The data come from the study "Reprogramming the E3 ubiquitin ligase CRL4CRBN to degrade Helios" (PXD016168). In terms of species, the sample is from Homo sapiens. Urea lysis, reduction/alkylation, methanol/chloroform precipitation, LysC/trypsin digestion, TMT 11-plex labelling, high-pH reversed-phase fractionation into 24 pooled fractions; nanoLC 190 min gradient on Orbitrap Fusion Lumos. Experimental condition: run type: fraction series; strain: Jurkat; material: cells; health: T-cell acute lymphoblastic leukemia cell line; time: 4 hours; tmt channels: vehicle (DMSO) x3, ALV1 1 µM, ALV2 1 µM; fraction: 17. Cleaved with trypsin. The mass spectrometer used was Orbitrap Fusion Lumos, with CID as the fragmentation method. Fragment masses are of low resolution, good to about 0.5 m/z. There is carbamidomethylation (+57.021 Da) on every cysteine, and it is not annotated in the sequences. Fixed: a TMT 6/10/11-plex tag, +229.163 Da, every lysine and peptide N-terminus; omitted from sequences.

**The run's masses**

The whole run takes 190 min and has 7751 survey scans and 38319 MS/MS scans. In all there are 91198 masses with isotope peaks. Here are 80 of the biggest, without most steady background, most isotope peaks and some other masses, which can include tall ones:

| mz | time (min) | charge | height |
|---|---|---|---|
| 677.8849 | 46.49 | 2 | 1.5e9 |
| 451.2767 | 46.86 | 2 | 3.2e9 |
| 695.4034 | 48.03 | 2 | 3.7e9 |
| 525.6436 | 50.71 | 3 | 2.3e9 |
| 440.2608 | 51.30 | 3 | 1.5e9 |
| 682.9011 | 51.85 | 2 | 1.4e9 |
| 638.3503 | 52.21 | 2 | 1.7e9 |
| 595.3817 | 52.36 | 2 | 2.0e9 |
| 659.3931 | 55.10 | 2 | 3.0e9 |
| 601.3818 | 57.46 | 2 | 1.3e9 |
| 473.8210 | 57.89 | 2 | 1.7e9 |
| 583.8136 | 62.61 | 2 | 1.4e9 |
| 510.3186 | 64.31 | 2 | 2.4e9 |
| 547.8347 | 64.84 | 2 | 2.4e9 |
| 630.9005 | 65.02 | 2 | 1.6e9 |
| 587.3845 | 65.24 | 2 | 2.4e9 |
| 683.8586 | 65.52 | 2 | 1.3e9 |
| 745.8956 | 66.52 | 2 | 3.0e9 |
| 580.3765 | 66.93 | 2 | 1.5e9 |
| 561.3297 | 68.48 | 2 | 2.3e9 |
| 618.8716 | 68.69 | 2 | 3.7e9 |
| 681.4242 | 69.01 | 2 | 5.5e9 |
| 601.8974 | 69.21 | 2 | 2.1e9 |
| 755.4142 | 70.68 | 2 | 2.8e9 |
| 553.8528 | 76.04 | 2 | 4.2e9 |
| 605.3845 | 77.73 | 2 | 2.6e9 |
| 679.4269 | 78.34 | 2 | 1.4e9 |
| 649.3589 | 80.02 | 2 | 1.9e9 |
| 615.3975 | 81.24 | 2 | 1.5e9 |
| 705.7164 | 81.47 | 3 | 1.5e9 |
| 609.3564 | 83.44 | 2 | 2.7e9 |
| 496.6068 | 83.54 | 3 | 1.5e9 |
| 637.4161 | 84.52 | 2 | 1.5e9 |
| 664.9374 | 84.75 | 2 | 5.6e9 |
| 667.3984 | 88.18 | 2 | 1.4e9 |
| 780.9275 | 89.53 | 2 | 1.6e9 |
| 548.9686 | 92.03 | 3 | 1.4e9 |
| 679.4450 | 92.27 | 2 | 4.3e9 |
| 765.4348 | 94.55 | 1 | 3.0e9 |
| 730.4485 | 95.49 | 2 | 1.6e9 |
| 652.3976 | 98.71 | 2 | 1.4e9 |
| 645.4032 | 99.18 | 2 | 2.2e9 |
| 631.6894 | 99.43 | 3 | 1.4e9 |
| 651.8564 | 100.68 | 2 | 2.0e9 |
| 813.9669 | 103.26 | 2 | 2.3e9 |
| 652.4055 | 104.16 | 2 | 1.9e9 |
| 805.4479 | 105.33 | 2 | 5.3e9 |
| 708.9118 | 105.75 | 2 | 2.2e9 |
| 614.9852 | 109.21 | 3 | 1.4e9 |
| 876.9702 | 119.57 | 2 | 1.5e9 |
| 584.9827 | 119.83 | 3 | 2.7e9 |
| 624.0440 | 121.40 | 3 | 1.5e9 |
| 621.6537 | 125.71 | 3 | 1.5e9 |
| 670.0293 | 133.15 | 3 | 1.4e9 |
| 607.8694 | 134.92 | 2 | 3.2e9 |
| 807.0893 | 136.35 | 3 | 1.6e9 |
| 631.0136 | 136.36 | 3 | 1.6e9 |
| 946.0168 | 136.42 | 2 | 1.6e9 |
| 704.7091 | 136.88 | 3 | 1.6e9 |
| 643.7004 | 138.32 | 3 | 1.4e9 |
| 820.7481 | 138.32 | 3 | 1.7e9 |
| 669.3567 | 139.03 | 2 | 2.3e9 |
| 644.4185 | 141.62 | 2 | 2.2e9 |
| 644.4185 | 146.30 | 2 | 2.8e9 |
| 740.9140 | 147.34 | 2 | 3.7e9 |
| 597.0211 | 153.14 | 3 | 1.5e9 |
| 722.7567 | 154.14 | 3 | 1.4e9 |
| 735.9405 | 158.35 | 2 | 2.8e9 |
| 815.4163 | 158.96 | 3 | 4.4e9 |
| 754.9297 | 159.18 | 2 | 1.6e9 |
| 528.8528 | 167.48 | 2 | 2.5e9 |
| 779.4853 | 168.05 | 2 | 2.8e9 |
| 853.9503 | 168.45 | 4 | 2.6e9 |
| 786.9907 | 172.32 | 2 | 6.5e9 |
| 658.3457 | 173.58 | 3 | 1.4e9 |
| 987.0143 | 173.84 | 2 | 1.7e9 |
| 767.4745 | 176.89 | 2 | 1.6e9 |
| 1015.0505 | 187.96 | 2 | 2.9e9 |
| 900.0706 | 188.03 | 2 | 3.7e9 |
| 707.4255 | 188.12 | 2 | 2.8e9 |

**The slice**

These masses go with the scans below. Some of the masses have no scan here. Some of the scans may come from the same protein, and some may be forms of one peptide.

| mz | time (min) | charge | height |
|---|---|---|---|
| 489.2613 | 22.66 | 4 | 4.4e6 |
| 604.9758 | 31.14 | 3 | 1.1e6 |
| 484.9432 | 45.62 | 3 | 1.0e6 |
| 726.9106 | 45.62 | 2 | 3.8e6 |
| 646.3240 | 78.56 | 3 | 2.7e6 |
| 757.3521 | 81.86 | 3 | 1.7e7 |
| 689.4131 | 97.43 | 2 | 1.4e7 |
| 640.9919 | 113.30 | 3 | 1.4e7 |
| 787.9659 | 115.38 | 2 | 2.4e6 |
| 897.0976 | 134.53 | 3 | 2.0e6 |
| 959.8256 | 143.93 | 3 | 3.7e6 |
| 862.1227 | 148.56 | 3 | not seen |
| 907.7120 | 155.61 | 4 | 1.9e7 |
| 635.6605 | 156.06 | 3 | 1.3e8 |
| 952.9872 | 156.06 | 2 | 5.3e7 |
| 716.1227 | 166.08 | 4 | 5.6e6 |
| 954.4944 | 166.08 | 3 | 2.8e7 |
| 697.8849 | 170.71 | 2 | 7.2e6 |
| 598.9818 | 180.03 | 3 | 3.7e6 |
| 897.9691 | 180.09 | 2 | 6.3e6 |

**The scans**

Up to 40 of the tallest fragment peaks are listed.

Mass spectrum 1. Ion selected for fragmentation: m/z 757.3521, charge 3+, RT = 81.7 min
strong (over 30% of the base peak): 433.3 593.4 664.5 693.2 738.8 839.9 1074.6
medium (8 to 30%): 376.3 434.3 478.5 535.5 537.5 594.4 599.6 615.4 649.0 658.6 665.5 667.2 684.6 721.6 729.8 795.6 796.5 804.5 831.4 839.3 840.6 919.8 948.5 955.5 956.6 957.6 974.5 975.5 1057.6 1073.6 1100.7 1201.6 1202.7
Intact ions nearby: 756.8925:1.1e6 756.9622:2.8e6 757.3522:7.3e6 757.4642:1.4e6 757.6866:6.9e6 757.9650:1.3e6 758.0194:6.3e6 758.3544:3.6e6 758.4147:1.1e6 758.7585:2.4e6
Labelled peaks: 376.3 (y1); 433.3 (y2); 434.3 (y2 iso1); 478.5 (y6^2); 535.5 (y7^2); 537.5 (b7^2); 593.4 (y3); 594.4 (y3 iso1); 599.6 (y8^2); 649.0 (y9^2); 658.6 (b9^2); 664.5 (y4); 665.5 (y4 iso1); 738.8 (b10^2); 795.6 (y5); 796.5 (y5 iso1); 839.3 (b12^2); 955.5 (y6); 974.5 (b6); 975.5 (b6 iso1); 1073.6 (b7); 1201.6 (b8)
Best match: WAEDNEVQNCMACGK, almost certain, 99%
Protein: Early endosome antigen 1 (EEA1, Q15075)

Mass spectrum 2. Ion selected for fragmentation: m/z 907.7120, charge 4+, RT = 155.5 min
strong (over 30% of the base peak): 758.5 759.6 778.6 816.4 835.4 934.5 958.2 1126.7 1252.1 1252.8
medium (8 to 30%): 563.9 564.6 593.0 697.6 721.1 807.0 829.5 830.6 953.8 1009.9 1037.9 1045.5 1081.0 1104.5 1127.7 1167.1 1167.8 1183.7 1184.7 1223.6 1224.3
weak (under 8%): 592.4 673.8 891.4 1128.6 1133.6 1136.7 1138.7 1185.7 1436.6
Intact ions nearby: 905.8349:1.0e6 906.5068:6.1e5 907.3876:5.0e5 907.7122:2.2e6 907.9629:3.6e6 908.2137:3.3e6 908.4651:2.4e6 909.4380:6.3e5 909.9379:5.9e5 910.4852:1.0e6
Labelled peaks: 563.9 (y12^2); 592.4 (y13^2); 721.1 (b17^3); 758.5 (y8); 829.5 (y9); 830.6 (y9 iso1); 1009.9 (b15^2); 1045.5 (b16^2 or y31^3); 1126.7 (y12); 1127.7 (y12 iso1); 1167.1 (b19^2); 1183.7 (y13); 1184.7 (y13 iso1); 1223.6 (b20^2); 1252.1 (b21^2)
Best match: QHLHVPEQDIESYVLAADGLGPAEAPAAEASGR, highly likely, 90%
Protein: Ras-responsive element-binding protein 1 (RREB1, Q92766)

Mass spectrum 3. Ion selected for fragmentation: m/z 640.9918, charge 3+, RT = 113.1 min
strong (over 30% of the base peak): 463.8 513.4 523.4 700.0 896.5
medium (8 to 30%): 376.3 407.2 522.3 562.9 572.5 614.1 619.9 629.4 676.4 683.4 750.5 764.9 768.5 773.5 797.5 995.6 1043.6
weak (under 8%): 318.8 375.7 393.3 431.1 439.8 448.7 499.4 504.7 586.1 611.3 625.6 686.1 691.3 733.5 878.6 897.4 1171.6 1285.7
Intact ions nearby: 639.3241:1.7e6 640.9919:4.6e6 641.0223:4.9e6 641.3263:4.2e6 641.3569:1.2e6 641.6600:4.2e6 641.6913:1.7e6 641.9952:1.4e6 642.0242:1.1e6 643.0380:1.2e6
Labelled peaks: 318.8 (y3^2); 376.3 (y1); 448.7 (b5^2); 513.4 (y6^2); 522.3 (b6^2); 523.4 (y2); 700.0 (b9^2); 733.5 (y4-NH3); 750.5 (y4); 768.5 (b4); 773.5 (b10^2); 878.6 (y5); 896.5 (b5); 897.4 (b5 iso1); 1043.6 (b6); 1171.6 (b7); 1285.7 (b8)
Best match: DMYEQFQNIM[Oxidation]K, almost certain, 99%
Protein: Signal recognition particle subunit SRP54 (SRP54, P61011)

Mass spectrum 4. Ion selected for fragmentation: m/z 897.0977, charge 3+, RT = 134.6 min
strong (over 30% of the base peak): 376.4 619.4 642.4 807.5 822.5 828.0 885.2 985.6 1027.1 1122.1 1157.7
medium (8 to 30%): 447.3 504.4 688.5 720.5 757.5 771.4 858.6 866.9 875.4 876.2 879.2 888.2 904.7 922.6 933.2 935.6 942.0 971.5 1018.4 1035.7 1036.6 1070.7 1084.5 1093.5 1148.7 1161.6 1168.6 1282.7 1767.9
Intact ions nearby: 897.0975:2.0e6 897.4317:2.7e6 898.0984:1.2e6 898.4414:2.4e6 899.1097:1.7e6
Labelled peaks: 376.4 (y1); 447.3 (y2); 504.4 (y3); 619.4 (y4); 688.5 (b4); 720.5 (y5); 807.5 (y6); 828.0 (b12^2); 875.4 (b13-H2O^2); 922.6 (y7); 933.2 (b14-H2O^2); 942.0 (b14^2); 985.6 (b15^2); 1027.1 (b16-H2O^2); 1035.7 (y8); 1036.6 (y8 iso1); 1084.5 (b17-H2O^2); 1093.5 (b17^2); 1122.1 (b18^2); 1148.7 (b19-H2O^2); 1157.7 (b19^2); 1168.6 (b8); 1282.7 (b9); 1767.9 (b13)
Best match: LMTIM[Oxidation]DSMNDQELDSTDGAK, about even, 60%; alternatively LMTIMDSM[Oxidation]NDQELDSTDGAK, less likely, 30%; alternatively LM[Oxidation]TIMDSMNDQELDSTDGAK, less likely, 10%
The fragments leave the site open.
Protein: Signal recognition particle subunit SRP54 (SRP54, P61011)

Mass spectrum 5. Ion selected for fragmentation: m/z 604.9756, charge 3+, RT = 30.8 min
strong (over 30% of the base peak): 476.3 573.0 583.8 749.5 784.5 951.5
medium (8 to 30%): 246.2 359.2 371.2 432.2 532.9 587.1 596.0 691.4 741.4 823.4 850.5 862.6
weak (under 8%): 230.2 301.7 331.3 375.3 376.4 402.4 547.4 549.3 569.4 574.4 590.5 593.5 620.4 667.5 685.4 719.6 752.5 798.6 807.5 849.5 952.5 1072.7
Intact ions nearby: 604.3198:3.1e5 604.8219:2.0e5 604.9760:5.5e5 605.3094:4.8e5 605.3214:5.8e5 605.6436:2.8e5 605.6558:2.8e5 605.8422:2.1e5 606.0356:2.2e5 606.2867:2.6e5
Labelled peaks: 246.2 (y2); 371.2 (y7^2); 375.3 (y3); 432.2 (y4); 476.3 (y9^2); 532.9 (y10^2); 547.4 (y5); 620.4 (b4); 691.4 (b11^2); 741.4 (y7); 749.5 (b5); 784.5 (b13^2); 862.6 (b6); 951.5 (y9); 952.5 (y9 iso1); 1072.7 (b8)
Best match: AATM[Oxidation]EIPIHGN[Deamidated]GEAR, almost certain, 98%
Protein: Arfaptin-2 (ARFIP2, P53365)

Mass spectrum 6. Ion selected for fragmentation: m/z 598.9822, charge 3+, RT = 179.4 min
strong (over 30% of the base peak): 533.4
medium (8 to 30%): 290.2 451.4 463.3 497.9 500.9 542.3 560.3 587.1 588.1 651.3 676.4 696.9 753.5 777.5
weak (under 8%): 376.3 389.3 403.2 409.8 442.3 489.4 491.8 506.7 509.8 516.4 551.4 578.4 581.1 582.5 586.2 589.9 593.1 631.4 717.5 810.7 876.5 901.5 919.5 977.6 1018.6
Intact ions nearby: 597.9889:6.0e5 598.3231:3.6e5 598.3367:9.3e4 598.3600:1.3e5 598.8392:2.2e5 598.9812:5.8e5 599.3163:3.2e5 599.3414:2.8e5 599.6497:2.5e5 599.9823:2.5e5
Labelled peaks: 290.2 (y2); 389.3 (y6^2); 403.2 (y3); 451.4 (b6-H2O^2); 489.4 (y8^2); 500.9 (b7-H2O^2); 509.8 (b7^2); 516.4 (y4); 551.4 (b8-H2O^2); 560.3 (b8^2); 631.4 (b9-H2O^2); 676.4 (y5); 696.9 (b10^2); 717.5 (b4); 753.5 (b11^2); 777.5 (y6); 876.5 (y7); 901.5 (b6-H2O); 919.5 (b6); 977.6 (y8); 1018.6 (b7)
Best match: EINMTTVTCLLDR, almost certain, 99%
Protein: DNA replication ATP-dependent helicase/nuclease DNA2 (DNA2, P51530)

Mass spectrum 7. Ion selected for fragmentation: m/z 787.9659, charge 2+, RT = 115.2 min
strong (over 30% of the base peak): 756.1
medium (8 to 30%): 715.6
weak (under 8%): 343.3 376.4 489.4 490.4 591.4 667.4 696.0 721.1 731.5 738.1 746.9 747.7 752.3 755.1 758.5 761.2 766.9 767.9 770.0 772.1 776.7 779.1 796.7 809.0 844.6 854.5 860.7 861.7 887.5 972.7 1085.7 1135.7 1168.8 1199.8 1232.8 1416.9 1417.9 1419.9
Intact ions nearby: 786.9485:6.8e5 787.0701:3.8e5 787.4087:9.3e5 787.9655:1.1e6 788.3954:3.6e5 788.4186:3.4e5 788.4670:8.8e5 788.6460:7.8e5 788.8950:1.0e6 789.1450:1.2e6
Labelled peaks: 376.4 (y1); 715.6 (y4); 731.5 (b4); 779.1 (p-H2O^2); 844.6 (y5); 860.7 (b5); 861.7 (b5 iso1); 1085.7 (y7); 1199.8 (b8)
Best match: LM[Oxidation]LQEPLEK, almost certain, 99%
Protein: Cytochrome c oxidase assembly protein COX19 (COX19, Q49B96)

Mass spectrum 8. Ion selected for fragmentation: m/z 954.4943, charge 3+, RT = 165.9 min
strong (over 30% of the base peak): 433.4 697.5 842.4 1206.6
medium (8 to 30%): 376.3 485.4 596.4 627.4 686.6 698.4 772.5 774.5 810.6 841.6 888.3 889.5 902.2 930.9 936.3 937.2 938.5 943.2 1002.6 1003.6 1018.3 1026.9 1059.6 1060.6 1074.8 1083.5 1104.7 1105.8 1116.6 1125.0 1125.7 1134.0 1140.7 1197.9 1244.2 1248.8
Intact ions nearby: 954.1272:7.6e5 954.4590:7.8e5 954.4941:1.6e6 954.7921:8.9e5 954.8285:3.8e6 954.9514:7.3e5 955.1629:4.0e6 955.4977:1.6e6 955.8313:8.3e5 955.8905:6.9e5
Labelled peaks: 376.3 (y1); 433.4 (y2); 485.4 (b3); 596.4 (y3); 686.6 (b12^2); 697.5 (y4); 698.4 (y4 iso1); 774.5 (b6); 810.6 (y5); 902.2 (y14^2); 930.9 (y15^2); 1002.6 (b8); 1003.6 (b8 iso1); 1026.9 (b18^2); 1059.6 (b9); 1104.7 (y7)
Best match: GVVSMANNGPNTNGSQFFITYGK, almost certain, 99%
Protein: Peptidyl-prolyl cis-trans isomerase-like 3 (PPIL3, Q9H2H8)

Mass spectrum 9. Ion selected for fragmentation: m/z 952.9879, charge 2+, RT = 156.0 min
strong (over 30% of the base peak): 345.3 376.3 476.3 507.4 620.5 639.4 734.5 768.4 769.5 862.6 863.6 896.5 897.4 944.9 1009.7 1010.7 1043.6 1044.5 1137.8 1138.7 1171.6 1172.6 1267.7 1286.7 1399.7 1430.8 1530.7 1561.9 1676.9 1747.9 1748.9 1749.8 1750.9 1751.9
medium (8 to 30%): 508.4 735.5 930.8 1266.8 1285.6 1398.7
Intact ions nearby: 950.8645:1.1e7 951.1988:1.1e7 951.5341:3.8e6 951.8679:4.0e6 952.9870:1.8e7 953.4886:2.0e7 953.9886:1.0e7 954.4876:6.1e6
Against scan 3, the neutral mass is about 15.99 Da lighter. Shared peaks include that scan's b4, b5, b6, b7, b8 and y1. Moved by the same mass: scan 3's y2 to 507.4, y4 to 734.5, y5 to 862.6.
Labelled peaks: 345.3 (b1); 376.3 (y1); 476.3 (b2); 507.4 (y2); 508.4 (y2 iso1); 620.5 (y3); 639.4 (b3); 734.5 (y4); 735.5 (y4 iso1); 768.4 (b4); 862.6 (y5); 896.5 (b5); 1009.7 (y6); 1043.6 (b6); 1137.8 (y7); 1171.6 (b7); 1266.8 (y8); 1285.6 (b8); 1398.7 (b9)
Best match: DMYEQFQNIMK, almost certain, 99%
Protein: Signal recognition particle subunit SRP54 (SRP54, P61011)

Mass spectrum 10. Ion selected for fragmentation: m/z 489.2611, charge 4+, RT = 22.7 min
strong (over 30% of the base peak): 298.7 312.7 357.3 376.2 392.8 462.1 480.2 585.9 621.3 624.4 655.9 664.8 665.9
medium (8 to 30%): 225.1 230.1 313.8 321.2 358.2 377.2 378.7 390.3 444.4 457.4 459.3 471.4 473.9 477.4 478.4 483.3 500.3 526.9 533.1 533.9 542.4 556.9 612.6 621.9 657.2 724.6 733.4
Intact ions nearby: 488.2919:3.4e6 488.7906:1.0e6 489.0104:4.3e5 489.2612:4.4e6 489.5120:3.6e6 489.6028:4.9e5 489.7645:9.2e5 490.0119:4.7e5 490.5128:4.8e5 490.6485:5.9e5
Labelled peaks: 312.7 (b3^2); 357.3 (y4^2); 376.2 (y1); 377.2 (y1 iso1); 392.8 (b4^2); 444.4 (y9^3); 459.3 (a2); 471.4 (y2-H2O); 500.3 (b6^2); 542.4 (y7^2); 556.9 (b7^2); 585.9 (y8^2); 621.3 (b8^2); 624.4 (b3); 664.8 (b9^2); 665.9 (y9^2); 733.4 (b10^2)
Best match: QEHCSQLESHLK, almost certain, 99%
Protein: Early endosome antigen 1 (EEA1, Q15075)

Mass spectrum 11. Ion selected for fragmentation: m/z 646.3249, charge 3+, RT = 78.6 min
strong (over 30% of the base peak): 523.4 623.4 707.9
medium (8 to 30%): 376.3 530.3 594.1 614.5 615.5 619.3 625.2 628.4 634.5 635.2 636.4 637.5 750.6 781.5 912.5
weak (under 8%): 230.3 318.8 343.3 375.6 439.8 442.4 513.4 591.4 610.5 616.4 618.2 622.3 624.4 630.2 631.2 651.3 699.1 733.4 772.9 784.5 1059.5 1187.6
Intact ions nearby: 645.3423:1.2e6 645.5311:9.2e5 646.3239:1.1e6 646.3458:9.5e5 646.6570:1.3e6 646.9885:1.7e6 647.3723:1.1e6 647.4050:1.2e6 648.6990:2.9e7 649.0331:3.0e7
Compared with scan 3, this peptide measures about 16.00 Da heavier. The peaks in common include scan 3's y1, y2, y3^2, y4 and y6^2. Shifted by that mass, divided by the ion's charge: scan 3's b4 to 784.5, b5 to 912.5, b6 to 1059.5, b6^2 to 530.3, b7 to 1187.6.
Labelled peaks: 318.8 (y3^2); 376.3 (y1); 439.8 (y5^2); 513.4 (y6^2); 523.4 (y2); 530.3 (b6^2); 619.3 (y3-NH3); 636.4 (y3); 651.3 (b8^2); 699.1 (b9-H2O^2); 707.9 (b9^2); 733.4 (y4-NH3); 750.6 (y4); 781.5 (b10^2); 784.5 (b4); 912.5 (b5); 1059.5 (b6); 1187.6 (b7)
Best match: DM[Oxidation]YEQFQNIM[Oxidation]K, almost certain, 99%
Protein: Signal recognition particle subunit SRP54 (SRP54, P61011)

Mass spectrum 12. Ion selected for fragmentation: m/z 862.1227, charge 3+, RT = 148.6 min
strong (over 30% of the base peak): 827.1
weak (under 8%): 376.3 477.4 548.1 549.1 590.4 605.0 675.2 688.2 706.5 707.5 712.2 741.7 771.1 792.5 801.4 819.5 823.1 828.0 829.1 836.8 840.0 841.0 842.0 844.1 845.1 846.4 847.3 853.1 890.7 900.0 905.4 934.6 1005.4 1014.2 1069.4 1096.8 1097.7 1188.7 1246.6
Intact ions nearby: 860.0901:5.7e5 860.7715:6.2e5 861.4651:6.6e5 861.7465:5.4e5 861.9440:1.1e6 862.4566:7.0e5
Labelled peaks: no ion series assigned
Best match: no confident match

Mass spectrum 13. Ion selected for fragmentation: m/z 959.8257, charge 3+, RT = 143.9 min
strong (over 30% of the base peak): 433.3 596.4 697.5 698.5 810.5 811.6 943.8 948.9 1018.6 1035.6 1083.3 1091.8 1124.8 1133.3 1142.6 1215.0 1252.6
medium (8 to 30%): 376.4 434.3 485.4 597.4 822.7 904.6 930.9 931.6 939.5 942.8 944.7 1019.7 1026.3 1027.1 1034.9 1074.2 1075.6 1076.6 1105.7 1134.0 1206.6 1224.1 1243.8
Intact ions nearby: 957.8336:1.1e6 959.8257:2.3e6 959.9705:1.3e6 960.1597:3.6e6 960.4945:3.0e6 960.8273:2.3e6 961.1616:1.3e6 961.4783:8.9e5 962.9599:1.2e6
Compared with scan 8, the neutral mass is about 15.99 Da heavier. Shared peaks include scan 8's b3, y1, y2, y3, y4, y5 and y15^2. Moved by the same mass, divided by the ion's charge: that scan's b8 to 1018.6, b9 to 1075.6, b18^2 to 1034.9.
Labelled peaks: 376.4 (y1); 433.3 (y2); 434.3 (y2 iso1); 485.4 (b3); 596.4 (y3); 597.4 (y3 iso1); 697.5 (y4); 698.5 (y4 iso1); 810.5 (y5); 904.6 (b7); 930.9 (y15^2); 939.5 (y6-H2O); 1018.6 (b8); 1019.7 (b8 iso1); 1034.9 (b18^2); 1075.6 (b9); 1076.6 (b9 iso1)
Best match: GVVSM[Oxidation]ANNGPNTNGSQFFITYGK, highly likely, 90%
Protein: Peptidyl-prolyl cis-trans isomerase-like 3 (PPIL3, Q9H2H8)

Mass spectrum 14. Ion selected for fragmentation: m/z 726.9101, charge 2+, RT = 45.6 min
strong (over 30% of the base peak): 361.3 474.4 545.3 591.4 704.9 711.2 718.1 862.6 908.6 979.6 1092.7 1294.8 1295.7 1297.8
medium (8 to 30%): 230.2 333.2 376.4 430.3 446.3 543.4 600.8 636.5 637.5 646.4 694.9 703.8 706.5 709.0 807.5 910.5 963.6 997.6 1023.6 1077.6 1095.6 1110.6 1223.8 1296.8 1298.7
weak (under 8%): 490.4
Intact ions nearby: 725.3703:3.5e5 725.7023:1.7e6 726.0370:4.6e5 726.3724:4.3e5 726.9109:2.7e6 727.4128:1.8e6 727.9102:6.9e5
Labelled peaks: 333.2 (a1); 361.3 (b1); 376.4 (y1); 446.3 (a2); 474.4 (b2); 490.4 (y2); 545.3 (b3); 591.4 (y3); 646.4 (b4); 706.5 (y4); 718.1 (p-H2O^2); 807.5 (y5); 862.6 (b6); 908.6 (y6); 963.6 (b7); 979.6 (y7); 1077.6 (b8); 1092.7 (y8)
Best match: MLATTDTNK, almost certain, 99%
Protein: Ras-responsive element-binding protein 1 (RREB1, Q92766)

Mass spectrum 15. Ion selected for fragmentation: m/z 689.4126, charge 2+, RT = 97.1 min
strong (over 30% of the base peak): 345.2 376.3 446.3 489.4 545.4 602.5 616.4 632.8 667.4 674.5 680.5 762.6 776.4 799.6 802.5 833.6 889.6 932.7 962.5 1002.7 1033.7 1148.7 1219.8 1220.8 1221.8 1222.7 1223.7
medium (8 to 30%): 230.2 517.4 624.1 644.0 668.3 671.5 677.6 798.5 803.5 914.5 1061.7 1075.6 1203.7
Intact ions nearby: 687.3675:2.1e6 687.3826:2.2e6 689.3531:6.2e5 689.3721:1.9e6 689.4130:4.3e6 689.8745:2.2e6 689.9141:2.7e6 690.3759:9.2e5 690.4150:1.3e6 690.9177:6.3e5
Labelled peaks: 345.2 (b1); 376.3 (y1); 446.3 (b2); 489.4 (y2); 517.4 (a3); 545.4 (b3); 602.5 (y3); 616.4 (b4); 680.5 (p-H2O^2); 762.6 (y4); 776.4 (b5); 833.6 (y5); 889.6 (b6); 932.7 (y6); 1002.7 (b7); 1033.7 (y7)
Best match: DTVACILK, almost certain, 99%
Protein: DNA replication ATP-dependent helicase/nuclease DNA2 (DNA2, P51530)

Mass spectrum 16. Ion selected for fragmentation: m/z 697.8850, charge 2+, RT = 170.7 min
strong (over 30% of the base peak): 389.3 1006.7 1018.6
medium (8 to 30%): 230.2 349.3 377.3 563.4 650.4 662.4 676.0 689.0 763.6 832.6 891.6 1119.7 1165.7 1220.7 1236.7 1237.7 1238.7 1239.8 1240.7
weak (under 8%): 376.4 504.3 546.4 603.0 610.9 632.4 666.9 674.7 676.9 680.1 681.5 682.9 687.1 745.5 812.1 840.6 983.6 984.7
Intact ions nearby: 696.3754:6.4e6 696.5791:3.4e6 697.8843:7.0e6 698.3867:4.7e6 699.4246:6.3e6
Labelled peaks: 349.3 (a1); 377.3 (b1); 389.3 (y3); 504.3 (y4); 546.4 (b2-NH3); 563.4 (b2); 650.4 (b3); 689.0 (p-H2O^2); 763.6 (b4); 832.6 (y7); 891.6 (b5); 1006.7 (b6); 1018.6 (y8); 1119.7 (b7); 1220.7 (b8)
Best match: FWSLQDLTR, almost certain, 99%
Protein: Ras-responsive element-binding protein 1 (RREB1, Q92766)

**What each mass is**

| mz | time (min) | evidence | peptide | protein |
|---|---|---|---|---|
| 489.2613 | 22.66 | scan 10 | QEHCSQLESHLK | EEA1 |
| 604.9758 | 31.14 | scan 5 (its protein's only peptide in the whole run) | AATM[Oxidation]EIPIHGN[Deamidated]GEAR | ARFIP2 (rests on one peptide) |
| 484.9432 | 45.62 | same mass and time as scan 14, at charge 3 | MLATTDTNK | RREB1 |
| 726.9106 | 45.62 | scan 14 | MLATTDTNK | RREB1 |
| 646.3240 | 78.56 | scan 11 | DM[Oxidation]YEQFQNIM[Oxidation]K | SRP54 |
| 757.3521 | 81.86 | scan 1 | WAEDNEVQNCMACGK | EEA1 |
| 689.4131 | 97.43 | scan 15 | DTVACILK | DNA2 |
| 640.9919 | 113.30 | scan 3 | DMYEQFQNIM[Oxidation]K | SRP54 |
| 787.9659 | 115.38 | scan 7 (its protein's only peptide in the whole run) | LM[Oxidation]LQEPLEK | COX19 (rests on one peptide) |
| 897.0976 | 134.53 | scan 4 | LMTIM[Oxidation]DSMNDQELDSTDGAK (site uncertain) | SRP54 |
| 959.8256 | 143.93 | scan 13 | GVVSM[Oxidation]ANNGPNTNGSQFFITYGK | PPIL3 |
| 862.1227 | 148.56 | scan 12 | unknown | - |
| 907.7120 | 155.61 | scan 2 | QHLHVPEQDIESYVLAADGLGPAEAPAAEASGR | RREB1 |
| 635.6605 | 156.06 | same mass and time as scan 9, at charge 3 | DMYEQFQNIMK | SRP54 |
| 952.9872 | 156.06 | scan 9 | DMYEQFQNIMK | SRP54 |
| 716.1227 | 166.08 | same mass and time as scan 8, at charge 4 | GVVSMANNGPNTNGSQFFITYGK | PPIL3 |
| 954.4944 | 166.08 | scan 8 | GVVSMANNGPNTNGSQFFITYGK | PPIL3 |
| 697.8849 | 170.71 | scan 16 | FWSLQDLTR | RREB1 |
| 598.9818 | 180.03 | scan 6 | EINMTTVTCLLDR | DNA2 |
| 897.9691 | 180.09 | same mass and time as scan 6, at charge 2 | EINMTTVTCLLDR | DNA2 |

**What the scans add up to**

- Scans 1 and 10: 2 peptides of Early endosome antigen 1 (EEA1, Q15075). These scans cover residues 701-712 and 1349-1363 of its 1411 residues.
- Scans 2, 14 and 16: 3 peptides of Ras-responsive element-binding protein 1 (RREB1, Q92766). These scans cover residues 812-844, 1184-1192 and 1521-1529 of its 1687 residues.
- Scans 3, 4, 9 and 11: 2 peptides of Signal recognition particle subunit SRP54 (SRP54, P61011). These scans cover residues 331-341 and 375-394 of its 504 residues.
- Scans 6 and 15: 2 peptides of DNA replication ATP-dependent helicase/nuclease DNA2 (DNA2, P51530). These scans cover residues 537-549 and 617-624 of its 1060 residues.